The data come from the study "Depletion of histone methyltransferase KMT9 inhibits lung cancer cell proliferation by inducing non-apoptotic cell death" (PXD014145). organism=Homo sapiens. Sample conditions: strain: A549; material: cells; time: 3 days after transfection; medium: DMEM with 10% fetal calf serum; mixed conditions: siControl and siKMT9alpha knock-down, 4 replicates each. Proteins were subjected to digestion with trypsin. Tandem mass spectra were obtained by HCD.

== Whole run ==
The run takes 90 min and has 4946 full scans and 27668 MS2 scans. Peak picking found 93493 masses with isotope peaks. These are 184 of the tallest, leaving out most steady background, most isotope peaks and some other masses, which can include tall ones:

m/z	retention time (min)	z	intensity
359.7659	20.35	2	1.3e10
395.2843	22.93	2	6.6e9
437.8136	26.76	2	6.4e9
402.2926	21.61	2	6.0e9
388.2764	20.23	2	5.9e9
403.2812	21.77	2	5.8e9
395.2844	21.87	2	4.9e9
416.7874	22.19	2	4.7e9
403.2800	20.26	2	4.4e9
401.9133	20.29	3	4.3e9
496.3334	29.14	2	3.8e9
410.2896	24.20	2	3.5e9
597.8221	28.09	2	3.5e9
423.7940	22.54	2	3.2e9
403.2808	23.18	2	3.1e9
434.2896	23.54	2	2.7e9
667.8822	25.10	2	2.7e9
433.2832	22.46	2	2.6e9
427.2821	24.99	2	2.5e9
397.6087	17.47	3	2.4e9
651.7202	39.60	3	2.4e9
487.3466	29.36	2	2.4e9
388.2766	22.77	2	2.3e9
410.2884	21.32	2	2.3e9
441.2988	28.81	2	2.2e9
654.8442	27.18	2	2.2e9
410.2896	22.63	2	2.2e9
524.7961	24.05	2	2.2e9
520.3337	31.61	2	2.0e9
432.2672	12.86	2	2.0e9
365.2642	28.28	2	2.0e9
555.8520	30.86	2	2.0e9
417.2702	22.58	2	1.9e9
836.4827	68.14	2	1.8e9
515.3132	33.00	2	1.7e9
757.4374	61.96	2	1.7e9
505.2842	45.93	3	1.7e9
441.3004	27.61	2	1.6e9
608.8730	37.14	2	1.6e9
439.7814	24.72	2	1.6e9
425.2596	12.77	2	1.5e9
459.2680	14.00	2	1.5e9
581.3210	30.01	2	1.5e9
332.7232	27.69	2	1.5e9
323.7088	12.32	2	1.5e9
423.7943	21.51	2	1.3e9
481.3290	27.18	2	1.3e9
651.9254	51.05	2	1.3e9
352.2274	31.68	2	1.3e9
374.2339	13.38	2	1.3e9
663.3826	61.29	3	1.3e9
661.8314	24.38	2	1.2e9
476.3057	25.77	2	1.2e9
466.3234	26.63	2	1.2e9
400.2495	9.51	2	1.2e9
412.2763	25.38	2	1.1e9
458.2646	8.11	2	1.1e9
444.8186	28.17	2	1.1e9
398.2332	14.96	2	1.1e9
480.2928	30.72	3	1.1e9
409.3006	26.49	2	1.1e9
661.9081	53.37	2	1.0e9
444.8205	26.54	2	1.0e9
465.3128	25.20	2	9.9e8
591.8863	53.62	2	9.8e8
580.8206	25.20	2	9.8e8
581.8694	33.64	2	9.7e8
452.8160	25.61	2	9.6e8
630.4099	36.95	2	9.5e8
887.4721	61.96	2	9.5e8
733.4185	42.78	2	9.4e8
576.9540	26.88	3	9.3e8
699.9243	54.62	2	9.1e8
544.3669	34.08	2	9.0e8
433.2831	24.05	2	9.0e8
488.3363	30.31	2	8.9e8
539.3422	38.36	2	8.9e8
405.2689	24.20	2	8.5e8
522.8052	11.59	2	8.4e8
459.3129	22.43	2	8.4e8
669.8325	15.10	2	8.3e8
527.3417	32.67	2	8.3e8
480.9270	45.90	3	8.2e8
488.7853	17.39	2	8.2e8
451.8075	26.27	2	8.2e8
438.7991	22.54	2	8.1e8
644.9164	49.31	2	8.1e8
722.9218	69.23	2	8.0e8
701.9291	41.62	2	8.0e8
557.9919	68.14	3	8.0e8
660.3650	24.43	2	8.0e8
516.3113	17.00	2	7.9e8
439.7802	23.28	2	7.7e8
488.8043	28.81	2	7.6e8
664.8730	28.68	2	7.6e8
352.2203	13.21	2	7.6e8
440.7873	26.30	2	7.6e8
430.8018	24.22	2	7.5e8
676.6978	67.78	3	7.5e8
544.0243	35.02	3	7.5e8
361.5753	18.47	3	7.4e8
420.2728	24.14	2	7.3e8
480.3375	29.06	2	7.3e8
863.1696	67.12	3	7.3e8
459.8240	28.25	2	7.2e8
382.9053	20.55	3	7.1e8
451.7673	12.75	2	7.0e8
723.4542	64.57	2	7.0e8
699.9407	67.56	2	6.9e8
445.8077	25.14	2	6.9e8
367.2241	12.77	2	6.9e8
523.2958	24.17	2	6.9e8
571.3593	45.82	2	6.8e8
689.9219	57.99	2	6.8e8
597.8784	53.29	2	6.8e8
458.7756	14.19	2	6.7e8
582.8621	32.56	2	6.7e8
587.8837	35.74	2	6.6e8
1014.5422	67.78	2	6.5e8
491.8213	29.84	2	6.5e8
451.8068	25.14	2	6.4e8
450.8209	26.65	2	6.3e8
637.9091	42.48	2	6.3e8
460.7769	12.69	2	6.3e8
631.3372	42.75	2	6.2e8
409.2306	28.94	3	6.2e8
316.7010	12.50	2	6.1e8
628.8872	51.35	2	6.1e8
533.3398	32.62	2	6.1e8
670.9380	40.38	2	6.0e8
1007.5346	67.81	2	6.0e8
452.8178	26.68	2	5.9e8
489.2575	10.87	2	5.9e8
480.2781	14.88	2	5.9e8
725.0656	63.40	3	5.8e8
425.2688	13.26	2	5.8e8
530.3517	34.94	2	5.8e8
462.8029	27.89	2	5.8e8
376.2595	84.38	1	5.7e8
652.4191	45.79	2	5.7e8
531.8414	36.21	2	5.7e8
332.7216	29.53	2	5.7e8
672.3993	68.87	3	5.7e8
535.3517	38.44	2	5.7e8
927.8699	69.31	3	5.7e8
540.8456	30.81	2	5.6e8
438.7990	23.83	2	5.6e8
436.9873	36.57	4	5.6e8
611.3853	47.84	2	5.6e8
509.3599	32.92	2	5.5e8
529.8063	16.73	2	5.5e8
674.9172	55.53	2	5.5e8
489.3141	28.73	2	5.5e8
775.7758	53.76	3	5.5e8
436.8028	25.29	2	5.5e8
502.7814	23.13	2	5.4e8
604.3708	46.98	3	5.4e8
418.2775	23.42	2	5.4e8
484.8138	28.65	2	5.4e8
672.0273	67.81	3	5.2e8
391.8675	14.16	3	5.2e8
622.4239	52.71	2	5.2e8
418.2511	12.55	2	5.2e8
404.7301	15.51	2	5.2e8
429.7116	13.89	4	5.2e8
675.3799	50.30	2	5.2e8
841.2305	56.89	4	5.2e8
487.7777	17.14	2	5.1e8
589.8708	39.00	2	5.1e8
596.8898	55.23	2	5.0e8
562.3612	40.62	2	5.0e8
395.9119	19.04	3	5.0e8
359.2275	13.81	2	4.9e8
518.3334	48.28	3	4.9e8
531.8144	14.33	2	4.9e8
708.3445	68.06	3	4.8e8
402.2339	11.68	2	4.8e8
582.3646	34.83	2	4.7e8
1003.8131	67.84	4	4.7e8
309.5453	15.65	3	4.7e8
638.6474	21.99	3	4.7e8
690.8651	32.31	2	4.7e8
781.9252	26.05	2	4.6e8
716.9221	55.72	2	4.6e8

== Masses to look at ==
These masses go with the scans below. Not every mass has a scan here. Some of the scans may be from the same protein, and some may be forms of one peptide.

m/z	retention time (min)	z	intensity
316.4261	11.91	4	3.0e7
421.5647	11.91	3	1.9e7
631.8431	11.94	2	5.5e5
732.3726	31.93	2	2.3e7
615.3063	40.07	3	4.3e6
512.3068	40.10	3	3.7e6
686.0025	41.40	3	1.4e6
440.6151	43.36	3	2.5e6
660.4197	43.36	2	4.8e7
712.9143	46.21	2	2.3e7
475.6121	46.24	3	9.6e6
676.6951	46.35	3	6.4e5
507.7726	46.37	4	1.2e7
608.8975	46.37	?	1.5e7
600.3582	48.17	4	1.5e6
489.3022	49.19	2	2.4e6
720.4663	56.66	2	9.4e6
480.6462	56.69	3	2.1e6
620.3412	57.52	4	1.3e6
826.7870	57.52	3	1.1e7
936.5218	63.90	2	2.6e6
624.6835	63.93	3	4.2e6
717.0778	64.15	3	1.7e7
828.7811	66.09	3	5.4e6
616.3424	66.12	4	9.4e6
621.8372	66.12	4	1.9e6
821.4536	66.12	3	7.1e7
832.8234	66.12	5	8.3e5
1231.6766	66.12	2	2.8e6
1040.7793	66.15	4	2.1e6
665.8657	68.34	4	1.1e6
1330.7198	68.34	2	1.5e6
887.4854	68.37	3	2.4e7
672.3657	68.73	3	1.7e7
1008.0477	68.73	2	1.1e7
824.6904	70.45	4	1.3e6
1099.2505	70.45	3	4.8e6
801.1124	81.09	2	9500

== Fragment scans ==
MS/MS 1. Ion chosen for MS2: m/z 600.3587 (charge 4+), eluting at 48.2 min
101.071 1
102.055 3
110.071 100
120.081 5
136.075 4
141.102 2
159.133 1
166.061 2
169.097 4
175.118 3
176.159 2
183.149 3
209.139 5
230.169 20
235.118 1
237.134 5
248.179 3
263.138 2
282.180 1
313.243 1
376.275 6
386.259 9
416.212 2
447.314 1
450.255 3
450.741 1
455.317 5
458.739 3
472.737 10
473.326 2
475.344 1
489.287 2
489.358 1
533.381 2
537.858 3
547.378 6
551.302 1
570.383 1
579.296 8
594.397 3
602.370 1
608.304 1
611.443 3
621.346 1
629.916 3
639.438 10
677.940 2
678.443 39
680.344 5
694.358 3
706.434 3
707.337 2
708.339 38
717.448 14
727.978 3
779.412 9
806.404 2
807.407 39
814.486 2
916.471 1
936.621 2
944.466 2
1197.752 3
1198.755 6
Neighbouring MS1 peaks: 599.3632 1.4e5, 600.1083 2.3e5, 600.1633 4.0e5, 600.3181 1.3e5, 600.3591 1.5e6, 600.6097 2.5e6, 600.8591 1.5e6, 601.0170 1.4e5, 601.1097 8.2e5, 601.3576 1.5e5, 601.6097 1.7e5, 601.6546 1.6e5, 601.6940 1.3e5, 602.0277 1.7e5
Ion assignments: {"263.138": "y2 +PF", "717.448": "y4 +PK(+229.16)", "537.858": "y5 2+ +K(+229.16)", "594.397": "y6 2+ +L", "629.916": "y7 2+ +A", "678.443": "y8 2+ +P", "727.978": "y9 2+ +V", "450.255": "b2 +(+229.16)-GY", "579.296": "b3 +E", "708.339": "b4 +E", "807.407": "b5 +V", "944.466": "b6 +H", "472.737": "b6 2+", "551.302": "a3", "680.344": "a4", "779.412": "a5", "916.471": "a6", "141.102": "PA-CO internal", "169.097": "PA internal", "209.139": "VH-CO internal", "237.134": "VH internal", "282.180": "PAL internal", "455.317": "K(+229.16)P internal", "639.438": "PALK(+229.16) internal", "102.055": "immonium E", "110.071": "immonium H", "120.081": "immonium F", "136.075": "immonium Y", "230.169": "whole tag"}
Possible peptides:
1. (+229.16)-GYEEVHVPALK(+229.16)PK(+229.16)PF, very high, 99%
From: U5 small nuclear ribonucleoprotein 200 kDa helicase (SNRNP200, O75643)

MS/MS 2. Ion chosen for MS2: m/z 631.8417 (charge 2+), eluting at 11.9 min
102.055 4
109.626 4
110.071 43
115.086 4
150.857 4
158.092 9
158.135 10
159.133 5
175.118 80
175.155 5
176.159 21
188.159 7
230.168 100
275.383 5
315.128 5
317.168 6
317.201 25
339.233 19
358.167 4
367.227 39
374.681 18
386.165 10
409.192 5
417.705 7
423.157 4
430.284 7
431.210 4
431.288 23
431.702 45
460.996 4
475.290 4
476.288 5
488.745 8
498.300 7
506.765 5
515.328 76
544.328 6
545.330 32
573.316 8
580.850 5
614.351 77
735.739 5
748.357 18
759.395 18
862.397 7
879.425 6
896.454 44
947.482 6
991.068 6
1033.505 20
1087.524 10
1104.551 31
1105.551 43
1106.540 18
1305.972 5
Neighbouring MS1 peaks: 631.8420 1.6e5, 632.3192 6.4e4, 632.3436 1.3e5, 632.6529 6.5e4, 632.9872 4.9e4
Ion assignments: {"175.118": "y1 +R", "515.328": "y4 +NLL", "759.395": "y6 +ED", "896.454": "y7 +H", "367.227": "b1 +(+229.16)-H", "748.357": "b4 +HED", "374.681": "b4 2+", "862.397": "b5 +N", "431.702": "b5 2+", "158.092": "y1-NH3", "498.300": "y4-NH3", "879.425": "y7-NH3", "339.233": "a1", "476.288": "a2", "102.055": "immonium E", "110.071": "immonium H", "230.168": "whole tag"}
Possible peptides:
1. (+229.16)-HHEDNLLR, high, 95%
From: U5 small nuclear ribonucleoprotein 200 kDa helicase (SNRNP200, O75643)

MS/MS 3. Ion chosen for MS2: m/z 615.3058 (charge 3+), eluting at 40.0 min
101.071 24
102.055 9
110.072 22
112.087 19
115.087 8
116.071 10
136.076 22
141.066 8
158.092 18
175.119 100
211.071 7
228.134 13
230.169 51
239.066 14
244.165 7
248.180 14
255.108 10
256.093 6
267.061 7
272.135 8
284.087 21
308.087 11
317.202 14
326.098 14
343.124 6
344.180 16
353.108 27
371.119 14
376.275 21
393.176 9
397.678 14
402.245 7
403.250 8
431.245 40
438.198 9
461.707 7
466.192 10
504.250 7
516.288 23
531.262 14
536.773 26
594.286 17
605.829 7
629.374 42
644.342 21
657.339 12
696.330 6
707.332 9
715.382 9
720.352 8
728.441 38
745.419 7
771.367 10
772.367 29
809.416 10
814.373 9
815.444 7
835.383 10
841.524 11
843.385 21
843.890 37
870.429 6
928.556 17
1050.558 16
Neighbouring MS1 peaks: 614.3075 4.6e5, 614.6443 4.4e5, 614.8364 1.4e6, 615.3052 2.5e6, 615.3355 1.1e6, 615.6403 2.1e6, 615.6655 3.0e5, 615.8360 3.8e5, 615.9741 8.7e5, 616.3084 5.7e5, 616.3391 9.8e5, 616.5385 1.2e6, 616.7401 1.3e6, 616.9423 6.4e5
Ion assignments: {"175.119": "y1 +R", "696.330": "y5", "809.416": "y6 +L", "1050.558": "y8 +QI", "594.286": "y9 2+ +D(+21.98)", "707.332": "y11 2+ +PE", "317.202": "b1 +(+229.16)-S", "431.245": "b2 +N", "657.339": "b4 +PE", "158.092": "y1-NH3", "403.250": "a2", "393.176": "YQT internal", "101.071": "immonium Q", "102.055": "immonium E", "112.087": "immonium R-NH3", "136.076": "immonium Y", "230.169": "whole tag"}
Possible peptides:
1. (+229.16)-SNPEDQILYQTER, carrying a sodium ion in place of a proton (+21.982 Da) at an undetermined site, high, 90%
From: Malectin (MLEC, Q14165)

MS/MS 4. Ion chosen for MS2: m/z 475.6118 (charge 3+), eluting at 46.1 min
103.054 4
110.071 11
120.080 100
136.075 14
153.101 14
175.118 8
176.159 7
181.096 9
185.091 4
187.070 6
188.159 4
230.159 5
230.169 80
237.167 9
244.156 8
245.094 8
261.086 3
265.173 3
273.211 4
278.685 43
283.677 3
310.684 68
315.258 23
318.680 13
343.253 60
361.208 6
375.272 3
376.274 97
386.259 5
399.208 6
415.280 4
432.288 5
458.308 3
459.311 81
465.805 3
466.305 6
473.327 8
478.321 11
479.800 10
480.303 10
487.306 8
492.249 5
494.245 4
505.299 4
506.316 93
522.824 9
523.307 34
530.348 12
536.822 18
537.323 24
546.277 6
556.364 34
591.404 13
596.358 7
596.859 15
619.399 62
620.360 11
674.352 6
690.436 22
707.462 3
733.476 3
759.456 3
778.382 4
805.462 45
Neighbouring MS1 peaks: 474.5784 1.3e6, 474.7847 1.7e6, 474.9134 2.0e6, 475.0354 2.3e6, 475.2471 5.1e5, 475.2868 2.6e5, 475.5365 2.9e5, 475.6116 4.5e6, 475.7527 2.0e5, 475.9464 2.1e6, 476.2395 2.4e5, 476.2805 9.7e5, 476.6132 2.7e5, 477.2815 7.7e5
Ion assignments: {"376.274": "y1 +K(+229.16)", "523.307": "y2 +M(+15.99)", "620.360": "y3 +P", "310.684": "y3 2+", "343.253": "b1 +(+229.16)-L", "506.316": "b2 +Y", "619.399": "b3 +L", "690.436": "b4 +A", "805.462": "b5 +D", "459.311": "y2-CH4SO", "505.299": "y2-H2O", "556.364": "y3-CH4SO", "278.685": "y3-CH4SO 2+", "315.258": "a1", "478.321": "a2", "591.404": "a3", "187.070": "AD internal", "245.094": "PM(+15.99) internal", "136.075": "immonium Y", "230.169": "whole tag"}
Possible peptides:
1. (+229.16)-LYLADPM(+15.99)K(+229.16), very high, 99%
From: Signal recognition particle 9 kDa protein (SRP9, P49458)

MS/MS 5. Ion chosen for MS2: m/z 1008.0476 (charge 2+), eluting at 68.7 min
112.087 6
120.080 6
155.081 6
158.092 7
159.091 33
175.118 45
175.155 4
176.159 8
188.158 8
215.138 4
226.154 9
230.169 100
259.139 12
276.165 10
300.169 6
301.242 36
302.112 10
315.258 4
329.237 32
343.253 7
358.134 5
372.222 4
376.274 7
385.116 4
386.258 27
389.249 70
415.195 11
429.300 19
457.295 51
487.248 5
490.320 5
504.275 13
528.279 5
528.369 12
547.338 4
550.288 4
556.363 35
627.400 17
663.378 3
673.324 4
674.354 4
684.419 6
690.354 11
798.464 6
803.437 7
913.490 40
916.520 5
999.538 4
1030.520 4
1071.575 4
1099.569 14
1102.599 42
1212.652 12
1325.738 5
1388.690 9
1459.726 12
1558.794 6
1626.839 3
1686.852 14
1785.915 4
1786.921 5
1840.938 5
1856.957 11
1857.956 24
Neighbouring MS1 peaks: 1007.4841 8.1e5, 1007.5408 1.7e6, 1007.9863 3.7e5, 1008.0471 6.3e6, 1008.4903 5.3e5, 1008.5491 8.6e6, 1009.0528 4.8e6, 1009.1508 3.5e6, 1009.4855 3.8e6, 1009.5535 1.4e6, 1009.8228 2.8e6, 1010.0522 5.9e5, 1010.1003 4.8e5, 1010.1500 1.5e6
Ion assignments: {"175.118": "y1 +R", "276.165": "y2 +T", "389.249": "y3 +I", "504.275": "y4 +D", "690.354": "y5 +W", "803.437": "y6 +I", "916.520": "y7 +L", "1102.599": "y8 +W", "1388.690": "y11 +GND", "1459.726": "y12 +A", "1558.794": "y13 +V", "1686.852": "y15 +GA", "329.237": "b1 +(+229.16)-V", "386.258": "b2 +G", "457.295": "b3 +A", "556.363": "b4 +V", "627.400": "b5 +A", "684.419": "b6 +G", "798.464": "b7 +N", "913.490": "b8 +D", "1099.569": "b9 +W", "1212.652": "b10 +L", "1325.738": "b11 +I", "1626.839": "b13 +WD", "158.092": "y1-NH3", "259.139": "y2-NH3", "372.222": "y3-NH3", "487.248": "y4-NH3", "673.324": "y5-NH3", "301.242": "a1", "429.300": "a3", "528.369": "a4", "1071.575": "a9", "999.538": "precursor-NH3 2+", "215.138": "IT internal", "300.169": "WL internal", "302.112": "DW internal", "358.134": "AGND internal", "415.195": "DWL internal", "528.279": "DWLI internal", "112.087": "immonium R-NH3", "159.091": "immonium W", "230.169": "whole tag"}
Possible peptides:
1. (+229.16)-VGAVAGNDWLIWDITR, very high, 99%
From: Nucleoporin Nup37 (NUP37, Q8NFH4)

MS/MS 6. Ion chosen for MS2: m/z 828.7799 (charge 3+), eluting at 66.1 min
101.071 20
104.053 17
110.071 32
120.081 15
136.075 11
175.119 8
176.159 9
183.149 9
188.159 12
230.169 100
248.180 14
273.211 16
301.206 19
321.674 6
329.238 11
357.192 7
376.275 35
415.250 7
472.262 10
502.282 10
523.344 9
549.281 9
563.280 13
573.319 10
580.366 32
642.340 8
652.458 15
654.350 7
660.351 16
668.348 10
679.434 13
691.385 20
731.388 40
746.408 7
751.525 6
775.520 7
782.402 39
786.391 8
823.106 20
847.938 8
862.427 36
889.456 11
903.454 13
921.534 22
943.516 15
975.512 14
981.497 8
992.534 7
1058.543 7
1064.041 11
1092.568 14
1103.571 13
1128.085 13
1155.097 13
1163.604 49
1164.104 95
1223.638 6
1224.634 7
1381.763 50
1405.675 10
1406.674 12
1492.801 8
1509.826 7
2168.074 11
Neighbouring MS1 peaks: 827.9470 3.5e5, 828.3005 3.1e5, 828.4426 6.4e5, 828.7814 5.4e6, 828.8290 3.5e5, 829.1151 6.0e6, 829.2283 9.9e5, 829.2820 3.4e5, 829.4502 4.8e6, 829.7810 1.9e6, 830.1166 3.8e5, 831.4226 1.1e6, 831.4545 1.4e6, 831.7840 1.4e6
Ion assignments: {"376.275": "y1 +K(+229.16)", "523.344": "y2 +F", "580.366": "y3 +G", "679.434": "y4 +V", "921.534": "y6 +NQ", "1058.543": "y7 +D(+21.98)", "1381.763": "y10 +PLL", "691.385": "y10 2+", "1509.826": "y11 +Q", "1092.568": "y19 2+", "301.206": "b1 +(+229.16)-A", "415.250": "b3 +GG", "502.282": "b4 +S", "573.319": "b5 +A", "660.351": "b6 +S", "731.388": "b7 +A", "862.427": "b8 +M", "975.512": "b9 +L", "1103.571": "b10 +Q", "1492.801": "y11-NH3", "746.408": "y11-H2O 2+", "642.340": "b6-H2O", "273.211": "a1", "823.106": "precursor-NH3 3+", "101.071": "immonium Q", "104.053": "immonium M", "120.081": "immonium F", "230.169": "whole tag"}
Possible peptides:
1. (+229.16)-AGGSASAMLQPLLDNQVGFK(+229.16) with a sodium ion in place of a proton (+21.982 Da) (unlocalised), high, 90%
From: Proteasome subunit beta type-1 (PSMB1, P20618)

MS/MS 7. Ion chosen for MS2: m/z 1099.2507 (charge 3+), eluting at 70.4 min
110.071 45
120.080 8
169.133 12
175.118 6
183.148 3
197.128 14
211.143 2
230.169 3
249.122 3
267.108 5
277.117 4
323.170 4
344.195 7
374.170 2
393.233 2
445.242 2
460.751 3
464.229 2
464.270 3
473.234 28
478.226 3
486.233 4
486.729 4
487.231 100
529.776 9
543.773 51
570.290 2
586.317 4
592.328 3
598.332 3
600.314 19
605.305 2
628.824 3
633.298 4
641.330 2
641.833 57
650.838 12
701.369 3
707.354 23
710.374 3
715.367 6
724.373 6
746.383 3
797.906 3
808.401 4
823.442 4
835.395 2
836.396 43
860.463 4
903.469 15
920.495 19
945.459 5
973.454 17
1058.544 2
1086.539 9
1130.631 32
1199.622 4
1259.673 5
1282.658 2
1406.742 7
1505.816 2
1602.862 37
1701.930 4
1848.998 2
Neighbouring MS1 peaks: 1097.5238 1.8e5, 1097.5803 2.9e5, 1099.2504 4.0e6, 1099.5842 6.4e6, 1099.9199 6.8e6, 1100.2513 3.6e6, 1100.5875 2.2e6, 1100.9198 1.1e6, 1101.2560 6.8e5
Ion assignments: {"175.118": "y1 +R", "598.332": "y4 +YFI", "823.442": "y6 +PQ", "920.495": "y7 +P", "460.751": "y7 2+", "1130.631": "y9 +PL", "1259.673": "y10 +E", "1406.742": "y11 +F", "1505.816": "y12 +V", "1602.862": "y13 +P", "1701.930": "y14 +V", "1848.998": "y15 +F", "393.233": "b1 +(+229.16)-Y", "464.270": "b2 +A", "592.328": "b3 +Q", "707.354": "b4 +D", "836.396": "b5 +E", "973.454": "b6 +H", "487.231": "b6 2+", "1086.539": "b7 +L", "543.773": "b7 2+", "1199.622": "b8 +I", "600.314": "b8 2+", "650.838": "b9 2+ +T", "724.373": "b10 2+ +F", "797.906": "b11 2+ +F", "903.469": "y7-NH3", "478.226": "b6-H2O 2+", "1282.658": "b9-H2O", "641.833": "b9-H2O 2+", "715.367": "b10-H2O 2+", "808.401": "a5", "945.459": "a6", "1058.544": "a7", "169.133": "VP-CO internal", "183.148": "PL-CO internal", "197.128": "VP internal", "211.143": "PL internal", "249.122": "TF internal", "267.108": "EH internal", "277.117": "FE internal", "323.170": "PPQ internal", "344.195": "FVP internal", "374.170": "FEP internal", "473.234": "PVFE internal", "486.233": "PPQY internal", "570.290": "PVFEP internal", "633.298": "PPQYF internal", "746.383": "PPQYFI internal", "110.071": "immonium H", "120.080": "immonium F", "230.169": "whole tag"}
Possible peptides:
1. (+229.16)-YAQDEHLITFFVPVFEPLPPQYFIR, very high, 99%
From: U5 small nuclear ribonucleoprotein 200 kDa helicase (SNRNP200, O75643)

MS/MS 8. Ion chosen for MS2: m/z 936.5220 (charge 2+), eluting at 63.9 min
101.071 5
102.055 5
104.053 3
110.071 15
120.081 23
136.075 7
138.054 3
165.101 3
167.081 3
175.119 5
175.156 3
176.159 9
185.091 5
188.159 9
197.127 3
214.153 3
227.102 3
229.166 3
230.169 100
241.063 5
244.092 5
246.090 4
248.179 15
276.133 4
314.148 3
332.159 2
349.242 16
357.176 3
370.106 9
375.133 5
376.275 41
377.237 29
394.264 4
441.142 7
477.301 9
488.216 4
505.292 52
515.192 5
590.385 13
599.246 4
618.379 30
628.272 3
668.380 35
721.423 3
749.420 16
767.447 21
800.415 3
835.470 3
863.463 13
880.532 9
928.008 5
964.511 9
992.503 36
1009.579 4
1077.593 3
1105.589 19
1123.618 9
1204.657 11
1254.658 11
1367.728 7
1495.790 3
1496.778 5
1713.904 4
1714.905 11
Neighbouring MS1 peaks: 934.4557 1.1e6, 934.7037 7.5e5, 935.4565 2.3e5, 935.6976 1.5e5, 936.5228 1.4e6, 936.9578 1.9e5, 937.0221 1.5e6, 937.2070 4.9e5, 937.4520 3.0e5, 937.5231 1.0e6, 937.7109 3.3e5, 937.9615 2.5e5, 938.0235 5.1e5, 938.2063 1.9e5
Ion assignments: {"376.275": "y1 +K(+229.16)", "668.380": "y3 +YE", "767.447": "y4 +V", "880.532": "y5 +I", "1009.579": "y6 +E", "1123.618": "y7 +N", "1254.658": "y8 +M", "1495.790": "y10 +QI", "377.237": "b1 +(+229.16)-F", "505.292": "b2 +Q", "618.379": "b3 +I", "749.420": "b4 +M", "863.463": "b5 +N", "992.503": "b6 +E", "1105.589": "b7 +I", "1204.657": "b8 +V", "1367.728": "b9 +Y", "349.242": "a1", "477.301": "a2", "590.385": "a3", "721.423": "a4", "835.470": "a5", "964.511": "a6", "1077.593": "a7", "928.008": "precursor-NH3 2+", "244.092": "NE internal", "246.090": "MN internal", "357.176": "NEI internal", "375.133": "MNE internal", "488.216": "IMNE internal", "101.071": "immonium Q", "102.055": "immonium E", "104.053": "immonium M", "120.081": "immonium F", "136.075": "immonium Y", "230.169": "whole tag"}
Possible peptides:
1. (+229.16)-FQIMNEIVYEK(+229.16), very high, 99%
From: U5 small nuclear ribonucleoprotein 200 kDa helicase (SNRNP200, O75643)

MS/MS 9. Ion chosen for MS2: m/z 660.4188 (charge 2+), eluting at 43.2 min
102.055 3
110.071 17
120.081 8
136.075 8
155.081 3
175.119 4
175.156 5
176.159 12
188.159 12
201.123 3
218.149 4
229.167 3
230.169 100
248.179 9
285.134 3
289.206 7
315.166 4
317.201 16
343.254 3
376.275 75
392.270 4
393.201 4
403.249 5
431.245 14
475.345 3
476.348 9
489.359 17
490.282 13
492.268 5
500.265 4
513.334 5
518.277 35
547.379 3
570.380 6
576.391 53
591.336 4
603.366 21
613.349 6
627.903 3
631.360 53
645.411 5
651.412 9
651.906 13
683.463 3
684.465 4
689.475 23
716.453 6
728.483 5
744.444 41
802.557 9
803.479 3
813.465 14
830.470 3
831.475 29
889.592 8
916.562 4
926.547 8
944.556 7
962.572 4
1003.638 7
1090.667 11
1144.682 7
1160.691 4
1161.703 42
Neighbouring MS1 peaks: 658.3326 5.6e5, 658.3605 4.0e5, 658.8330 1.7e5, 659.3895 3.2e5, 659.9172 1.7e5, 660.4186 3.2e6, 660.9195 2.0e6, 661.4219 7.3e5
Ion assignments: {"376.275": "y1 +K(+229.16)", "489.359": "y2 +I", "576.391": "y3 +S", "689.475": "y4 +I", "802.557": "y5 +L", "889.592": "y6 +S", "1003.638": "y7 +N", "317.201": "b1 +(+229.16)-S", "431.245": "b2 +N", "518.277": "b3 +S", "631.360": "b4 +L", "744.444": "b5 +I", "831.475": "b6 +S", "944.556": "b7 +I", "500.265": "b3-H2O", "613.349": "b4-H2O", "813.465": "b6-H2O", "926.547": "b7-H2O", "289.206": "a1", "403.249": "a2", "490.282": "a3", "603.366": "a4", "716.453": "a5", "803.479": "a6", "916.562": "a7", "651.412": "precursor-H2O 2+", "651.906": "precursor-NH3 2+", "201.123": "SL internal", "315.166": "NSL internal", "230.169": "whole tag"}
Possible peptides:
1. (+229.16)-SNSLISIK(+229.16), very high, 99%
From: U5 small nuclear ribonucleoprotein 200 kDa helicase (SNRNP200, O75643)

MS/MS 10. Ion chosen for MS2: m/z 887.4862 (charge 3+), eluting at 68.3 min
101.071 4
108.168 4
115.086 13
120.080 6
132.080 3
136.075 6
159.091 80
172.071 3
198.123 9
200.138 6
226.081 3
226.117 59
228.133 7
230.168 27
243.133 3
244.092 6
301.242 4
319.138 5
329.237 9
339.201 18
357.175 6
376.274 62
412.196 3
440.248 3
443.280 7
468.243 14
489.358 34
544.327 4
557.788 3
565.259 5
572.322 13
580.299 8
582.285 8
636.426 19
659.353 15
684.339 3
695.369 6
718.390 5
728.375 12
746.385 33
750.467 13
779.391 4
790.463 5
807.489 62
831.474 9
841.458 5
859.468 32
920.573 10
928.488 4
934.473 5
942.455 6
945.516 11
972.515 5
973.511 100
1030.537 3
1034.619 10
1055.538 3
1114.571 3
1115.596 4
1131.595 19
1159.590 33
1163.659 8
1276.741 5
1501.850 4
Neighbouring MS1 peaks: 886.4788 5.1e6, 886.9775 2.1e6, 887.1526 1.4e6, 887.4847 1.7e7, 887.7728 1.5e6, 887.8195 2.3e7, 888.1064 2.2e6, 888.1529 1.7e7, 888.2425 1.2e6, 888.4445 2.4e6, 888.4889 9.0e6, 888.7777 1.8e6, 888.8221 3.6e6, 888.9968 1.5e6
Ion assignments: {"376.274": "y1 +K(+229.16)", "489.358": "y2 +I", "636.426": "y3 +F", "750.467": "y4 +N", "807.489": "y5 +G", "920.573": "y6 +I", "1034.619": "y7 +N", "1163.659": "y8 +E", "1276.741": "y9 +L", "1501.850": "y11 +PQ", "329.237": "b1 +(+229.16)-V", "443.280": "b2 +N", "572.322": "b3 +E", "659.353": "b4 +S", "746.385": "b5 +S", "859.468": "b6 +L", "973.511": "b7 +N", "1159.590": "b8 +W", "790.463": "y5-NH3", "728.375": "b5-H2O", "841.458": "b6-H2O", "301.242": "a1", "544.327": "a3", "718.390": "a5", "831.474": "a6", "945.516": "a7", "1131.595": "a8", "172.071": "GN internal", "198.123": "PQ-CO internal", "200.138": "LN-CO internal", "226.081": "NE-H2O internal", "226.117": "PQ internal", "228.133": "LN internal", "243.133": "LE internal", "244.092": "NE internal", "319.138": "GNF internal", "339.201": "PQL internal", "357.175": "LEN internal", "412.196": "WPQ internal", "468.243": "PQLE internal", "582.285": "PQLEN internal", "695.369": "PQLENI internal", "101.071": "immonium Q", "120.080": "immonium F", "159.091": "immonium W", "230.168": "whole tag"}
Possible peptides:
1. (+229.16)-VNESSLNWPQLENIGNFIK(+229.16), very high, 99%
From: Calponin-3 (CNN3, Q15417)

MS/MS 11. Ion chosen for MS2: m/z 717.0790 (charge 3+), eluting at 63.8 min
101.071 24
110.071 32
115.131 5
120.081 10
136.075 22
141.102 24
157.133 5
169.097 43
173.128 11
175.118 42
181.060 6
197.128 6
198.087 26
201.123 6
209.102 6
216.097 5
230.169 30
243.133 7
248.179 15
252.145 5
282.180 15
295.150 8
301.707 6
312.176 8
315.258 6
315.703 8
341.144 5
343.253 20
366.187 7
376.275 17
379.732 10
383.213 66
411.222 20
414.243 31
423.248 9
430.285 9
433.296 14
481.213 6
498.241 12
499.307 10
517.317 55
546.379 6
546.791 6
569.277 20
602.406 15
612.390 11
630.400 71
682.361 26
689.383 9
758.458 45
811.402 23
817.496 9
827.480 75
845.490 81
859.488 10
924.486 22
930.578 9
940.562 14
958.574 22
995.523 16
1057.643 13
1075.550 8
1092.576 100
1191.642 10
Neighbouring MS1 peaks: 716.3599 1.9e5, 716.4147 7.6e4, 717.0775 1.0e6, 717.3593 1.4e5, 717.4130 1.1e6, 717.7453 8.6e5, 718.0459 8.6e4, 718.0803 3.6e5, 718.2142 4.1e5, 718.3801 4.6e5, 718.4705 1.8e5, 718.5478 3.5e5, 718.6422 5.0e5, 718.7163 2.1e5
Ion assignments: {"376.275": "y1 +K(+229.16)", "433.296": "y2 +G", "546.379": "y3 +L", "689.383": "b4", "859.488": "b6 +IG", "101.071": "immonium Q", "136.075": "immonium Y", "230.169": "whole tag"}
Possible peptides:
1. (+229.16)-C(+57.02)ISVIGYQPQDLLGK(+229.16), very low, 30%
From: Aryl hydrocarbon receptor nuclear translocator 2 (ARNT2, Q9HBZ2), if the peptide is right

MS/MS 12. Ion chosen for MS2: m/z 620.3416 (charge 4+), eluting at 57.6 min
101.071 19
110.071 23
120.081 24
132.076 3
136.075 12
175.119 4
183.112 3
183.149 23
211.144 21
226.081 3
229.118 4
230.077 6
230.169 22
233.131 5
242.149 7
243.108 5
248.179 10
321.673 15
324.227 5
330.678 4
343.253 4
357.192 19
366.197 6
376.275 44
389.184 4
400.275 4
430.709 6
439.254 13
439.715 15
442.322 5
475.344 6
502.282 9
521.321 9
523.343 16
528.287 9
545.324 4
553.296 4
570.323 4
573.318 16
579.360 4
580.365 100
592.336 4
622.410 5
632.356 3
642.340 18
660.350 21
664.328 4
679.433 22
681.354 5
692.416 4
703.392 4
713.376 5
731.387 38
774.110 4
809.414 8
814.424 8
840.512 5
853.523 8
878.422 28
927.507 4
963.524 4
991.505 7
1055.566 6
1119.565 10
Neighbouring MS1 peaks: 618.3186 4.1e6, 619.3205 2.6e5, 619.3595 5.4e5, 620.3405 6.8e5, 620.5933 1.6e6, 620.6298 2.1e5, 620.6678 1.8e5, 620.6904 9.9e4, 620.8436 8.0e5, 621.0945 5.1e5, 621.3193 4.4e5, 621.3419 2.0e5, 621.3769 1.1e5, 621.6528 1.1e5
Relative to scan 6, this peptide measures about 5.98 Da lighter. The peaks in common include that scan's b4, b5, b6, b7, y1, y2, y3 and y4.
Ion assignments: {"376.275": "y1 +K(+229.16)", "523.343": "y2 +F", "580.365": "y3 +G", "679.433": "y4 +V", "502.282": "b4", "573.318": "b5 +A", "660.350": "b6 +S", "731.387": "b7 +A", "878.422": "b8 +M(+15.99)", "991.505": "b9 +L", "1119.565": "b10 +Q", "642.340": "b6-H2O", "713.376": "b7-H2O", "814.424": "b8-CH4SO", "927.507": "b9-CH4SO", "1055.566": "b10-CH4SO", "545.324": "a5", "632.356": "a6", "703.392": "a7", "183.149": "PL-CO internal", "211.144": "PL internal", "229.118": "LD internal", "230.077": "DN internal", "242.149": "LQ internal", "243.108": "NQ internal", "324.227": "PLL internal", "389.184": "M(+15.99)LQ internal", "439.254": "PLLD internal", "553.296": "PLLDN internal", "681.354": "PLLDNQ internal", "101.071": "immonium Q", "120.081": "immonium F", "230.169": "whole tag"}
Possible peptides:
1. (+229.16)-AGGSASAM(+15.99)LQPLLDNQVGFK(+229.16), very high, 99%
From: Proteasome subunit beta type-1 (PSMB1, P20618)

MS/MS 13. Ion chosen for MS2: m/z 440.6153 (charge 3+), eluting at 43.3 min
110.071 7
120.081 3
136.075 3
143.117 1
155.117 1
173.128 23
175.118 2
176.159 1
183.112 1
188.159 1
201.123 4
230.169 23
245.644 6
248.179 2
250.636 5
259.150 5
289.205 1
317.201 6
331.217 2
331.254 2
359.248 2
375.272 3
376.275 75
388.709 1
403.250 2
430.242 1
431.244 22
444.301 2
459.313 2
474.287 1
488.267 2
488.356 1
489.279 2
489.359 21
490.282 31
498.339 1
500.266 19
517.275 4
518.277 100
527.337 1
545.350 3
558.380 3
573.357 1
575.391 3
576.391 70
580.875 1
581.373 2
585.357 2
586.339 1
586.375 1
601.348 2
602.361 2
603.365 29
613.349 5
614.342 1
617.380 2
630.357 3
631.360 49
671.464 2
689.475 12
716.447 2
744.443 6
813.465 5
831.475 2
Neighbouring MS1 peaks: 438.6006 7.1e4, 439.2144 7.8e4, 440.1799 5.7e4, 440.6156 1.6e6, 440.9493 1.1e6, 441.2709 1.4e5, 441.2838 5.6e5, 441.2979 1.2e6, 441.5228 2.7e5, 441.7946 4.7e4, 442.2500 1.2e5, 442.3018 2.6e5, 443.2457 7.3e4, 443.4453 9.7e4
The same neutral mass as scan 9, in a different charge state and at about the same time. Shared peaks include scan 9's b3, b4, b5, b6, y1, y2, y3 and y4.
Ion assignments: {"376.275": "y1 +K(+229.16)", "489.359": "y2 +I", "576.391": "y3 +S", "689.475": "y4 +I", "317.201": "b1 +(+229.16)-S", "431.244": "b2 +N", "518.277": "b3 +S", "631.360": "b4 +L", "744.443": "b5 +I", "831.475": "b6 +S", "359.248": "y1-NH3", "558.380": "y3-H2O", "671.464": "y4-H2O", "500.266": "b3-H2O", "613.349": "b4-H2O", "813.465": "b6-H2O", "289.205": "a1", "403.250": "a2", "490.282": "a3", "603.365": "a4", "716.447": "a5", "173.128": "SL-CO internal", "183.112": "SL-H2O internal", "201.123": "SL internal", "230.169": "whole tag"}
Possible peptides:
1. (+229.16)-SNSLISIK(+229.16), very high, 99%
From: U5 small nuclear ribonucleoprotein 200 kDa helicase (SNRNP200, O75643)

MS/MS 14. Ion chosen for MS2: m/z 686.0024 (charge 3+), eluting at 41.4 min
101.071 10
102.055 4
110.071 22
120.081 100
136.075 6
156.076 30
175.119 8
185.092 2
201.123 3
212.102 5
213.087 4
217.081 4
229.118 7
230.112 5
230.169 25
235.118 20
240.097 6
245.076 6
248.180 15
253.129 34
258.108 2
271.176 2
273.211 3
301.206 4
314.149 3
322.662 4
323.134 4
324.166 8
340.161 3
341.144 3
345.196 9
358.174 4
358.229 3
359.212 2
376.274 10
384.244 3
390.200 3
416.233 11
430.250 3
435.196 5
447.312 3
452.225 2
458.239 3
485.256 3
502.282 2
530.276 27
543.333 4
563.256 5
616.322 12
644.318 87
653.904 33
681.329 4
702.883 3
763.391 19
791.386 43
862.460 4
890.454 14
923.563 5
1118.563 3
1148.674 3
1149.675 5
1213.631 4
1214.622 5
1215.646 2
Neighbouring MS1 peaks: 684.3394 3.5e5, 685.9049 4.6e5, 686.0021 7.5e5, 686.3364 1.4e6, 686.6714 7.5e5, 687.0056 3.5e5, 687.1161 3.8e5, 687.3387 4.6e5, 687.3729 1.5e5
Ion assignments: {"156.076": "y1 +H", "253.129": "y2 +P", "324.166": "y3 +A", "452.225": "y4 +Q", "681.329": "y6 +TQ", "345.196": "b1 +(+229.16)-D", "416.233": "b2 +A", "530.276": "b3 +N", "644.318": "b4 +N", "791.386": "b5 +F", "890.454": "b6 +V", "1118.563": "b8 +LD", "235.118": "y2-H2O", "435.196": "y4-NH3", "563.256": "y5-NH3", "502.282": "a3", "616.322": "a4", "763.391": "a5", "862.460": "a6", "201.123": "LD-CO internal", "212.102": "QT-H2O internal", "217.081": "DE-CO internal", "229.118": "LD internal", "230.112": "QT internal", "240.097": "EQ-H2O internal", "245.076": "DE internal", "258.108": "EQ internal", "340.161": "QTQ-H2O internal", "358.174": "QTQ internal", "101.071": "immonium Q", "102.055": "immonium E", "110.071": "immonium H", "120.081": "immonium F", "230.169": "whole tag"}
Possible peptides:
1. (+229.16)-DANNFVLDEQTQQAPH, very high, 99%
From: PH-interacting protein (PHIP, Q8WWQ0)

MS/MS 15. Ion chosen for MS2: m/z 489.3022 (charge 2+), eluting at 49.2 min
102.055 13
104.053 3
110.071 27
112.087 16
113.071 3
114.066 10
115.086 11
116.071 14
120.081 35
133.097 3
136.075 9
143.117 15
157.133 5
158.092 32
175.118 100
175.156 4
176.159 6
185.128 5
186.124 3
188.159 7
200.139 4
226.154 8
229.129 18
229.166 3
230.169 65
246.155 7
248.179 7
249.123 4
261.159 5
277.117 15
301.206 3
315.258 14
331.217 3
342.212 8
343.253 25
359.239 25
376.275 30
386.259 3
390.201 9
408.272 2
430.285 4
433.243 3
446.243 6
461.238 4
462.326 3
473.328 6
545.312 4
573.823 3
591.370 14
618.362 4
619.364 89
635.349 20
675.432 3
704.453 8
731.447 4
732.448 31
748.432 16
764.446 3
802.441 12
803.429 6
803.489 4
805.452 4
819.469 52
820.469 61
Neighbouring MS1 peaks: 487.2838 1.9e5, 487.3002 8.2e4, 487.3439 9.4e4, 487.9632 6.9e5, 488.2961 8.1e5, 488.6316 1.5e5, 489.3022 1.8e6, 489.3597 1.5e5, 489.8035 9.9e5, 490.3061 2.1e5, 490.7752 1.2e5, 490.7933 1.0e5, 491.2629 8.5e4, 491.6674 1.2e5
Ion assignments: no assignments
Possible peptides: no peptide assigned

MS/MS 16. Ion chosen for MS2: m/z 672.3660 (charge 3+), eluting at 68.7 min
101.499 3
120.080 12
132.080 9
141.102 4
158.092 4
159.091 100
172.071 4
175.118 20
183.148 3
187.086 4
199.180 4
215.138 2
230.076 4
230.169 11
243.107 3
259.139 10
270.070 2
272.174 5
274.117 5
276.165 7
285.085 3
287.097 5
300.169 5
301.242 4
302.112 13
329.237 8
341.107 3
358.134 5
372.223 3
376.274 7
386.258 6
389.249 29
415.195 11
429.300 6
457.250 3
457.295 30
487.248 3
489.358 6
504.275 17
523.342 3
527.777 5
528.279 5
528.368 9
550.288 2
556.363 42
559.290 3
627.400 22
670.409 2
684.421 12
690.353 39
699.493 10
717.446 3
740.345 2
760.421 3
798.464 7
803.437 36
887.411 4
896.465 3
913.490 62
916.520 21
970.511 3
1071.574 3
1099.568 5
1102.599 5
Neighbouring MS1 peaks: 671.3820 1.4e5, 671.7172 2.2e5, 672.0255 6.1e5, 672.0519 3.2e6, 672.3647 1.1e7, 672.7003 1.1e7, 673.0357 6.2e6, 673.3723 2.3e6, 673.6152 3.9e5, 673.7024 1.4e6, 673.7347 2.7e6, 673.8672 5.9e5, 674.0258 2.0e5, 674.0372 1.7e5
The same neutral mass as scan 5, at another charge and at about the same time. Recurring here: that scan's y1, y2, y3, y4, y5, y6, y7 and y8.
Ion assignments: {"175.118": "y1 +R", "276.165": "y2 +T", "389.249": "y3 +I", "504.275": "y4 +D", "690.353": "y5 +W", "803.437": "y6 +I", "916.520": "y7 +L", "1102.599": "y8 +W", "329.237": "b1 +(+229.16)-V", "386.258": "b2 +G", "457.295": "b3 +A", "556.363": "b4 +V", "627.400": "b5 +A", "684.421": "b6 +G", "798.464": "b7 +N", "913.490": "b8 +D", "1099.568": "b9 +W", "158.092": "y1-NH3", "259.139": "y2-NH3", "372.223": "y3-NH3", "487.248": "y4-NH3", "896.465": "b8-NH3", "301.242": "a1", "429.300": "a3", "528.368": "a4", "1071.574": "a9", "172.071": "GN internal", "215.138": "IT internal", "230.076": "ND internal", "243.107": "AGN internal", "272.174": "WL-CO internal", "274.117": "DW-CO internal", "287.097": "GND internal", "300.169": "WL internal", "302.112": "DW internal", "358.134": "AGND internal", "415.195": "DWL internal", "528.279": "DWLI internal", "159.091": "immonium W", "230.169": "whole tag"}
Possible peptides:
1. (+229.16)-VGAVAGNDWLIWDITR, very high, 99%
From: Nucleoporin Nup37 (NUP37, Q8NFH4)

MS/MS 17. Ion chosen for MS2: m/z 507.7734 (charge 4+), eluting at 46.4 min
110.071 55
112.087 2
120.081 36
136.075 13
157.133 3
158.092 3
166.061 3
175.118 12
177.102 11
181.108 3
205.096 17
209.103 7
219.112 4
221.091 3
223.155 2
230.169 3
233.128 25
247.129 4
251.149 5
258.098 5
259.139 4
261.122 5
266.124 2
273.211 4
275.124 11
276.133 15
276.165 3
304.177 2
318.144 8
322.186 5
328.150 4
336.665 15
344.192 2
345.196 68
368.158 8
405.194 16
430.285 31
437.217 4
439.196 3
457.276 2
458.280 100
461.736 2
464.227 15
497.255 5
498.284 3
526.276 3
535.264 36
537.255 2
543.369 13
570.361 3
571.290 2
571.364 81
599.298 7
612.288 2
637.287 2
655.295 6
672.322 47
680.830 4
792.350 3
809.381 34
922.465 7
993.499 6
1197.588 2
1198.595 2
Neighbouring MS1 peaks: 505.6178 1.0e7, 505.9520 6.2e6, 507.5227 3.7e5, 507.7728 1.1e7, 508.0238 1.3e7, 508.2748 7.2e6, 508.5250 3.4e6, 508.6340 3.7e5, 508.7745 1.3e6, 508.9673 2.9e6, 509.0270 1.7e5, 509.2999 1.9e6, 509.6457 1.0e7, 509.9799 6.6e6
Ion assignments: {"175.118": "y1 +R", "276.165": "y2 +T", "464.227": "y4 +GM", "535.264": "y5 +A", "672.322": "y6 +H", "336.665": "y6 2+", "809.381": "y7 +H", "405.194": "y7 2+", "922.465": "y8 +I", "461.736": "y8 2+", "993.499": "y9 +A", "497.255": "y9 2+", "1197.588": "y11 +GF", "599.298": "y11 2+", "680.830": "y12 2+ +Y", "345.196": "b1 +(+229.16)-D", "458.280": "b2 +L", "571.364": "b3 +L", "158.092": "y1-NH3", "259.139": "y2-NH3", "655.295": "y6-NH3", "328.150": "y6-NH3 2+", "792.350": "y7-NH3", "430.285": "a2", "543.369": "a3", "177.102": "GF-CO internal", "181.108": "HA-CO internal", "205.096": "GF internal", "209.103": "HA internal", "219.112": "FA internal", "221.091": "YG internal", "223.155": "IH-CO internal", "233.128": "PY-CO internal", "247.129": "HH-CO internal", "251.149": "IH internal", "261.122": "PY internal", "266.124": "HAG internal", "275.124": "HH internal", "276.133": "GFA internal", "318.144": "PYG internal", "322.186": "AIH internal", "368.158": "YGF internal", "439.196": "YGFA internal", "110.071": "immonium H", "112.087": "immonium R-NH3", "120.081": "immonium F", "136.075": "immonium Y", "230.169": "whole tag", "1198.595": "y11 M+1"}
Possible peptides:
1. (+229.16)-DLLPYGFAIHHAGMTR, very high, 99%
From: U5 small nuclear ribonucleoprotein 200 kDa helicase (SNRNP200, O75643)

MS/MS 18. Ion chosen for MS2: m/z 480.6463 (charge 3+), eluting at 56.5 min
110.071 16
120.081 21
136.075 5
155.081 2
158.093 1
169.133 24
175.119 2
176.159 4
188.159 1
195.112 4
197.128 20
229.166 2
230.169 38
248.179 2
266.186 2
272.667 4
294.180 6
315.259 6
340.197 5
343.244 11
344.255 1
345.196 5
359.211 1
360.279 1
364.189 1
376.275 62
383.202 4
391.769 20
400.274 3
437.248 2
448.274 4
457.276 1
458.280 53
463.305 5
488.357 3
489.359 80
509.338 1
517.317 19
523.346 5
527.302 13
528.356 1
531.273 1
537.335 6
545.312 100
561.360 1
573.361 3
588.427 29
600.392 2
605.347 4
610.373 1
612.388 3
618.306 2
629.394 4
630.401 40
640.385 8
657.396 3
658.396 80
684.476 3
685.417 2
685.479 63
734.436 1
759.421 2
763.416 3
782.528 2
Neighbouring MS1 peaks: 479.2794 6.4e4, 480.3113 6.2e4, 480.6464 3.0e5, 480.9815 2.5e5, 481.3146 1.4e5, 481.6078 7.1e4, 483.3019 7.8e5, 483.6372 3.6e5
Ion assignments: {"376.275": "y1 +K(+229.16)", "489.359": "y2 +I", "588.427": "y3 +V", "685.479": "y4 +P", "343.244": "y4 2+", "782.528": "y5 +P", "391.769": "y5 2+", "458.280": "b2 +(+229.16)-LD", "545.312": "b3 +S", "658.396": "b4 +L", "527.302": "b3-H2O", "640.385": "b4-H2O", "315.259": "a1", "517.317": "a3", "630.401": "a4", "169.133": "PV-CO internal", "195.112": "PP internal", "197.128": "PV internal", "294.180": "PPV internal", "230.169": "whole tag"}
Possible peptides:
1. (+229.16)-LDSLPPVIK(+229.16), very high, 99%
From: Nucleoporin Nup37 (NUP37, Q8NFH4)

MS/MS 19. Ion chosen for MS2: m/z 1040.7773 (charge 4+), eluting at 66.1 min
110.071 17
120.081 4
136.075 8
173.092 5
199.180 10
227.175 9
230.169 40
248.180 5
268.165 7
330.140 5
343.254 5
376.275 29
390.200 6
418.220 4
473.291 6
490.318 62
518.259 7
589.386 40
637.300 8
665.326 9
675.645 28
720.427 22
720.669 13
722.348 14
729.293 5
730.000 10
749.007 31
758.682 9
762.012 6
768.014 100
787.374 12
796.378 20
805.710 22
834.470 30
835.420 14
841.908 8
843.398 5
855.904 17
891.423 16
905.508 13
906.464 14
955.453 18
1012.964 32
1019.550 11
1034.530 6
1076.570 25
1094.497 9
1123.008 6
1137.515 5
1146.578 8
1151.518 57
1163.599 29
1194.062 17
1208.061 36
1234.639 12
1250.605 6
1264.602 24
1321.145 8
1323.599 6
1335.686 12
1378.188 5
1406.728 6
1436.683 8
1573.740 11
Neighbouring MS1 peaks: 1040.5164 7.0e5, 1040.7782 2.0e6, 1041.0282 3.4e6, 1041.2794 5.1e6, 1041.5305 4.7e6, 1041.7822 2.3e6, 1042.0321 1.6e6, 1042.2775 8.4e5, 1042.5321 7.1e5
Ion assignments: {"376.275": "y1 +K(+229.16)", "490.318": "y2 +N", "589.386": "y3 +V", "720.427": "y4 +M", "834.470": "y5 +N", "905.508": "y6 +A", "1019.550": "y7 +N", "1076.570": "y8 +G", "1163.599": "y9 +S", "1234.639": "y10 +A", "1335.686": "y11 +T", "1406.728": "y12 +A", "390.200": "b1 +(+229.16)-C(+57.02)", "518.259": "b2 +Q", "665.326": "b3 +F", "722.348": "b4 +G", "906.464": "b6 +LA", "1034.530": "b7 +Q", "1323.599": "b9 +EC(+57.02)", "1436.683": "b10 +L", "1573.740": "b11 +H", "787.374": "b11 2+", "855.904": "b12 2+ +H", "891.423": "b13 2+ +A", "955.453": "b14 2+ +Q", "637.300": "b14 3+", "1012.964": "b15 2+ +D", "675.645": "b15 3+", "1094.497": "b16 2+ +Y", "730.000": "b16 3+", "1123.008": "b17 2+ +G", "749.007": "b17 3+", "1151.518": "b18 2+ +G", "768.014": "b18 3+", "1208.061": "b19 2+ +L", "805.710": "b19 3+", "1264.602": "b20 2+ +L", "843.398": "b20 3+", "1321.145": "b21 2+ +L", "473.291": "y2-NH3", "1146.578": "y9-NH3", "173.092": "AT internal", "199.180": "LL-CO internal", "227.175": "LL internal", "330.140": "ASGN internal", "110.071": "immonium H", "120.081": "immonium F", "136.075": "immonium Y", "230.169": "whole tag"}
Possible peptides:
1. (+229.16)-C(+57.02)QFGLAQEC(+57.02)LHHAQDYGGLLLLATASGNANMVNK(+229.16), very high, 99%
From: Coatomer subunit beta' (COPB2, P35606)

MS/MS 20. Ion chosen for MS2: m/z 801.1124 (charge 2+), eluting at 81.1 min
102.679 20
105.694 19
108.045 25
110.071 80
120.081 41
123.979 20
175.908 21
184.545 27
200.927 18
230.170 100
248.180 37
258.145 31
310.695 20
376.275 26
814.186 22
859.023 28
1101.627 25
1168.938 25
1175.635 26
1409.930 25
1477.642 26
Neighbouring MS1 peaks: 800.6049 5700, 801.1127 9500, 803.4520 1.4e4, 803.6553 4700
Ion assignments: no assignments
Possible peptides: no peptide assigned

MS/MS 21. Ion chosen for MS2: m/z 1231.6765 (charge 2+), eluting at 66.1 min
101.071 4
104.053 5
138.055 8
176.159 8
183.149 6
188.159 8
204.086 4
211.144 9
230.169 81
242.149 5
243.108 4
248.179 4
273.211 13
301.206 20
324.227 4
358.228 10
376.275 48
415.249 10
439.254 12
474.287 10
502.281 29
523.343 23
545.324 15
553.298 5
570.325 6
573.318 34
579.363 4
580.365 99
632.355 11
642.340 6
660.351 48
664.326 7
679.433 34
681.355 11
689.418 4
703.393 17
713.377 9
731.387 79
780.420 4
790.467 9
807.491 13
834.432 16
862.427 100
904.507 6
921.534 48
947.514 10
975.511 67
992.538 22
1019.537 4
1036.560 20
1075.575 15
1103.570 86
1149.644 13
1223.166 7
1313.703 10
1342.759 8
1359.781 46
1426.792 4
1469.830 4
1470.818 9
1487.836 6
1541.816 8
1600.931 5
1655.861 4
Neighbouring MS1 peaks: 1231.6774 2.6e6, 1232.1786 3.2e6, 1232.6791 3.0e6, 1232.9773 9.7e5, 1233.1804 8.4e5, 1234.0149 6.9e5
Compared with scan 12, the neutral mass is about 16.00 Da lighter. Shared peaks include scan 12's b4, b5, b6, b7, y1, y2, y3 and y4. Moved by the same mass: scan 12's b8 to 862.427, b9 to 975.511, b10 to 1103.570.
Ion assignments: {"376.275": "y1 +K(+229.16)", "523.343": "y2 +F", "580.365": "y3 +G", "679.433": "y4 +V", "807.491": "y5 +Q", "921.534": "y6 +N", "1036.560": "y7 +D", "1149.644": "y8 +L", "1359.781": "y10 +PL", "1487.836": "y11 +Q", "1600.931": "y12 +L", "301.206": "b1 +(+229.16)-A", "358.228": "b2 +G", "415.249": "b3 +G", "502.281": "b4 +S", "573.318": "b5 +A", "660.351": "b6 +S", "731.387": "b7 +A", "862.427": "b8 +M", "975.511": "b9 +L", "1103.570": "b10 +Q", "1313.703": "b12 +PL", "1426.792": "b13 +L", "1541.816": "b14 +D", "1655.861": "b15 +N", "790.467": "y5-NH3", "904.507": "y6-NH3", "1019.537": "y7-NH3", "1342.759": "y10-NH3", "1469.830": "y11-H2O", "1470.818": "y11-NH3", "642.340": "b6-H2O", "713.377": "b7-H2O", "273.211": "a1", "474.287": "a4", "545.324": "a5", "632.355": "a6", "703.393": "a7", "834.432": "a8", "947.514": "a9", "1075.575": "a10", "1223.166": "precursor-NH3 2+", "183.149": "PL-CO internal", "211.144": "PL internal", "242.149": "LQ internal", "243.108": "NQ internal", "324.227": "PLL internal", "439.254": "PLLD internal", "553.298": "PLLDN internal", "681.355": "PLLDNQ internal", "101.071": "immonium Q", "104.053": "immonium M", "230.169": "whole tag"}
Possible peptides:
1. (+229.16)-AGGSASAMLQPLLDNQVGFK(+229.16), very high, 99%
From: Proteasome subunit beta type-1 (PSMB1, P20618)

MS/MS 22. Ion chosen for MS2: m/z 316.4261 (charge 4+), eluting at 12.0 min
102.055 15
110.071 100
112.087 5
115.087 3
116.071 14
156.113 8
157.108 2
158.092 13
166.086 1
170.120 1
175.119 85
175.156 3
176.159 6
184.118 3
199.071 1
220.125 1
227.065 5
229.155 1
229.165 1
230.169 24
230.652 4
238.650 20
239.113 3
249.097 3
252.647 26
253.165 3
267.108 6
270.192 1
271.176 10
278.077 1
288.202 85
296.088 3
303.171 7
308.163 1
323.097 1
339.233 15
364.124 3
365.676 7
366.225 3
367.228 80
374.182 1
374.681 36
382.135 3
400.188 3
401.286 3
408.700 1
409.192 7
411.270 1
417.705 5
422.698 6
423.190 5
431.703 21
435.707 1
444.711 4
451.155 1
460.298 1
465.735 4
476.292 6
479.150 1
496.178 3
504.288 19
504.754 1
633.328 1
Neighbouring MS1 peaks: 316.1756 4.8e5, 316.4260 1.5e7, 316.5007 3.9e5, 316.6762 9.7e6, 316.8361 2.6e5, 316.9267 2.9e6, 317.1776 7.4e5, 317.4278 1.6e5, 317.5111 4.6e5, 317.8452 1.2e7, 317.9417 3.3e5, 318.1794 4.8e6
The same neutral mass as scan 2, in a different charge state and at about the same time. The peaks in common include that scan's b1, b4 2+, b5 2+ and y1.
Ion assignments: {"175.119": "y1 +R", "288.202": "y2 +L", "401.286": "y3 +L", "367.228": "b1 +(+229.16)-H", "184.118": "b1 2+", "504.288": "b2 +H", "252.647": "b2 2+", "633.328": "b3 +E", "374.681": "b4 2+ +D", "431.703": "b5 2+ +N", "157.108": "y1-H2O", "158.092": "y1-NH3", "270.192": "y2-H2O", "271.176": "y2-NH3", "308.163": "b3-H2O 2+", "365.676": "b4-H2O 2+", "422.698": "b5-H2O 2+", "423.190": "b5-NH3 2+", "339.233": "a1", "476.292": "a2", "239.113": "HE-CO internal", "249.097": "HE-H2O internal", "267.108": "HE internal", "364.124": "HED-H2O internal", "382.135": "HED internal", "496.178": "HEDN internal", "102.055": "immonium E", "110.071": "immonium H", "112.087": "immonium R-NH3", "230.169": "whole tag"}
Possible peptides:
1. (+229.16)-HHEDNLLR, very high, 99%
From: U5 small nuclear ribonucleoprotein 200 kDa helicase (SNRNP200, O75643)

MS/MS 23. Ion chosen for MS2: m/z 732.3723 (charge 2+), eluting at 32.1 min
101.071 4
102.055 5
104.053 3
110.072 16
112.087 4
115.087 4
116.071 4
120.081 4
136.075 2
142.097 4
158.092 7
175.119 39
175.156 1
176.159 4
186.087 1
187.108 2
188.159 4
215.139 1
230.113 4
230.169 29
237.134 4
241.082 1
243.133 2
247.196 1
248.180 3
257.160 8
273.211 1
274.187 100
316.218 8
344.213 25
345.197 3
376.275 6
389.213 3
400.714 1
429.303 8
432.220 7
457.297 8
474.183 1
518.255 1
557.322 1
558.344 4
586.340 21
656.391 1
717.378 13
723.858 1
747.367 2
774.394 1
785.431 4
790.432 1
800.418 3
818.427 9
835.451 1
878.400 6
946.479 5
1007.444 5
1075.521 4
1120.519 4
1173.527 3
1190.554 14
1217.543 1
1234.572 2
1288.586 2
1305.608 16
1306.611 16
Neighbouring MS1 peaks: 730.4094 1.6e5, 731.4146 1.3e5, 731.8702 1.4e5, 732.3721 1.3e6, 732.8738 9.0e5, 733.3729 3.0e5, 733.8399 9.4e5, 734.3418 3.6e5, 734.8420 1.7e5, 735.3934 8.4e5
Ion assignments: {"175.119": "y1 +R", "274.187": "y2 +V", "389.213": "y3 +D", "518.255": "y4 +E", "747.367": "y6 +TQ", "878.400": "y7 +M", "1007.444": "y8 +E", "1120.519": "y9 +I", "344.213": "b1 +(+229.16)-N", "457.297": "b2 +I", "586.340": "b3 +E", "717.378": "b4 +M", "818.427": "b5 +T", "946.479": "b6 +Q", "1075.521": "b7 +E", "1190.554": "b8 +D", "158.092": "y1-NH3", "257.160": "y2-NH3", "800.418": "b5-H2O", "1173.527": "b8-NH3", "316.218": "a1", "429.303": "a2", "558.344": "a3", "790.432": "a5", "723.858": "precursor-NH3 2+", "215.139": "IE-CO internal", "230.113": "TQ internal", "243.133": "IE internal", "474.183": "TQED internal", "101.071": "immonium Q", "102.055": "immonium E", "104.053": "immonium M", "112.087": "immonium R-NH3", "230.169": "whole tag"}
Possible peptides:
1. (+229.16)-NIEMTQEDVR, very high, 99%
From: U5 small nuclear ribonucleoprotein 200 kDa helicase (SNRNP200, O75643)

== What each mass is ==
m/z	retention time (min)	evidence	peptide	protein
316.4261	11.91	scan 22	(+229.16)-HHEDNLLR	SNRNP200
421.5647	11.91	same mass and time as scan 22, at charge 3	(+229.16)-HHEDNLLR	SNRNP200
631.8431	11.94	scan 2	(+229.16)-HHEDNLLR	SNRNP200
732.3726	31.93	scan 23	(+229.16)-NIEMTQEDVR	SNRNP200
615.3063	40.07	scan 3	(+229.16)-SNPEDQILYQTER + a sodium ion in place of a proton (+21.982 Da) (site open)	MLEC
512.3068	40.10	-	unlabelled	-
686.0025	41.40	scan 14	(+229.16)-DANNFVLDEQTQQAPH	PHIP
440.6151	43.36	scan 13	(+229.16)-SNSLISIK(+229.16)	SNRNP200
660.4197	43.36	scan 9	(+229.16)-SNSLISIK(+229.16)	SNRNP200
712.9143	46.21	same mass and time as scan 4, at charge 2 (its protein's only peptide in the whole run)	(+229.16)-LYLADPM(+15.99)K(+229.16)	SRP9 (rests on one peptide)
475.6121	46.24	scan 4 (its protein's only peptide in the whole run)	(+229.16)-LYLADPM(+15.99)K(+229.16)	SRP9 (rests on one peptide)
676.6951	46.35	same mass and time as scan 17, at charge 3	(+229.16)-DLLPYGFAIHHAGMTR	SNRNP200
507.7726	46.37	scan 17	(+229.16)-DLLPYGFAIHHAGMTR	SNRNP200
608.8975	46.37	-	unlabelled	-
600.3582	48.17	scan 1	(+229.16)-GYEEVHVPALK(+229.16)PK(+229.16)PF	SNRNP200
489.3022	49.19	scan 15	unlabelled	-
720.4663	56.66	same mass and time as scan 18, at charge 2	(+229.16)-LDSLPPVIK(+229.16)	NUP37
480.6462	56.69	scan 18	(+229.16)-LDSLPPVIK(+229.16)	NUP37
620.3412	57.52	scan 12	(+229.16)-AGGSASAM(+15.99)LQPLLDNQVGFK(+229.16)	PSMB1
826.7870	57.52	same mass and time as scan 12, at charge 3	(+229.16)-AGGSASAM(+15.99)LQPLLDNQVGFK(+229.16)	PSMB1
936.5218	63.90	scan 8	(+229.16)-FQIMNEIVYEK(+229.16)	SNRNP200
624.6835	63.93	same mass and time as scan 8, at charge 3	(+229.16)-FQIMNEIVYEK(+229.16)	SNRNP200
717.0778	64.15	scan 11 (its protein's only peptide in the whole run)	(+229.16)-C(+57.02)ISVIGYQPQDLLGK(+229.16) (only a guess)	ARNT2, if the peptide is right (rests on one peptide)
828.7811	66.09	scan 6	(+229.16)-AGGSASAMLQPLLDNQVGFK(+229.16) and a sodium ion in place of a proton (+21.982 Da), position not fixed by the fragments	PSMB1
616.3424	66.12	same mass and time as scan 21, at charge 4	(+229.16)-AGGSASAMLQPLLDNQVGFK(+229.16)	PSMB1
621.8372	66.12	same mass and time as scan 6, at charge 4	(+229.16)-AGGSASAMLQPLLDNQVGFK(+229.16) with a sodium ion in place of a proton (+21.982 Da) (unlocalised)	PSMB1
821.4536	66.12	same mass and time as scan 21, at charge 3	(+229.16)-AGGSASAMLQPLLDNQVGFK(+229.16)	PSMB1
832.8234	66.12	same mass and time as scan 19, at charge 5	(+229.16)-C(+57.02)QFGLAQEC(+57.02)LHHAQDYGGLLLLATASGNANMVNK(+229.16)	COPB2
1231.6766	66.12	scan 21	(+229.16)-AGGSASAMLQPLLDNQVGFK(+229.16)	PSMB1
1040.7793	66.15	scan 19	(+229.16)-C(+57.02)QFGLAQEC(+57.02)LHHAQDYGGLLLLATASGNANMVNK(+229.16)	COPB2
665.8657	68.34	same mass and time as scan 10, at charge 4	(+229.16)-VNESSLNWPQLENIGNFIK(+229.16)	CNN3
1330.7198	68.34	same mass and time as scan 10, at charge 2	(+229.16)-VNESSLNWPQLENIGNFIK(+229.16)	CNN3
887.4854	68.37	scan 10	(+229.16)-VNESSLNWPQLENIGNFIK(+229.16)	CNN3
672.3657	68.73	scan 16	(+229.16)-VGAVAGNDWLIWDITR	NUP37
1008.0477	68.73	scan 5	(+229.16)-VGAVAGNDWLIWDITR	NUP37
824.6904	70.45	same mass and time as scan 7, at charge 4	(+229.16)-YAQDEHLITFFVPVFEPLPPQYFIR	SNRNP200
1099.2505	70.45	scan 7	(+229.16)-YAQDEHLITFFVPVFEPLPPQYFIR	SNRNP200
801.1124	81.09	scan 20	unlabelled	-

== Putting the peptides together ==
- Scans 1, 2, 7, 8, 9, 13, 17, 22 and 23: 7 peptides of U5 small nuclear ribonucleoprotein 200 kDa helicase (SNRNP200, O75643). These scans cover residues 441-455, 638-647, 701-711, 776-791, 1245-1269, 1862-1869 and 2073-2080 of its 2136 residues.
- Scans 5, 16 and 18: 2 peptides of Nucleoporin Nup37 (NUP37, Q8NFH4). These scans cover residues 86-94 and 224-239 of its 326 residues.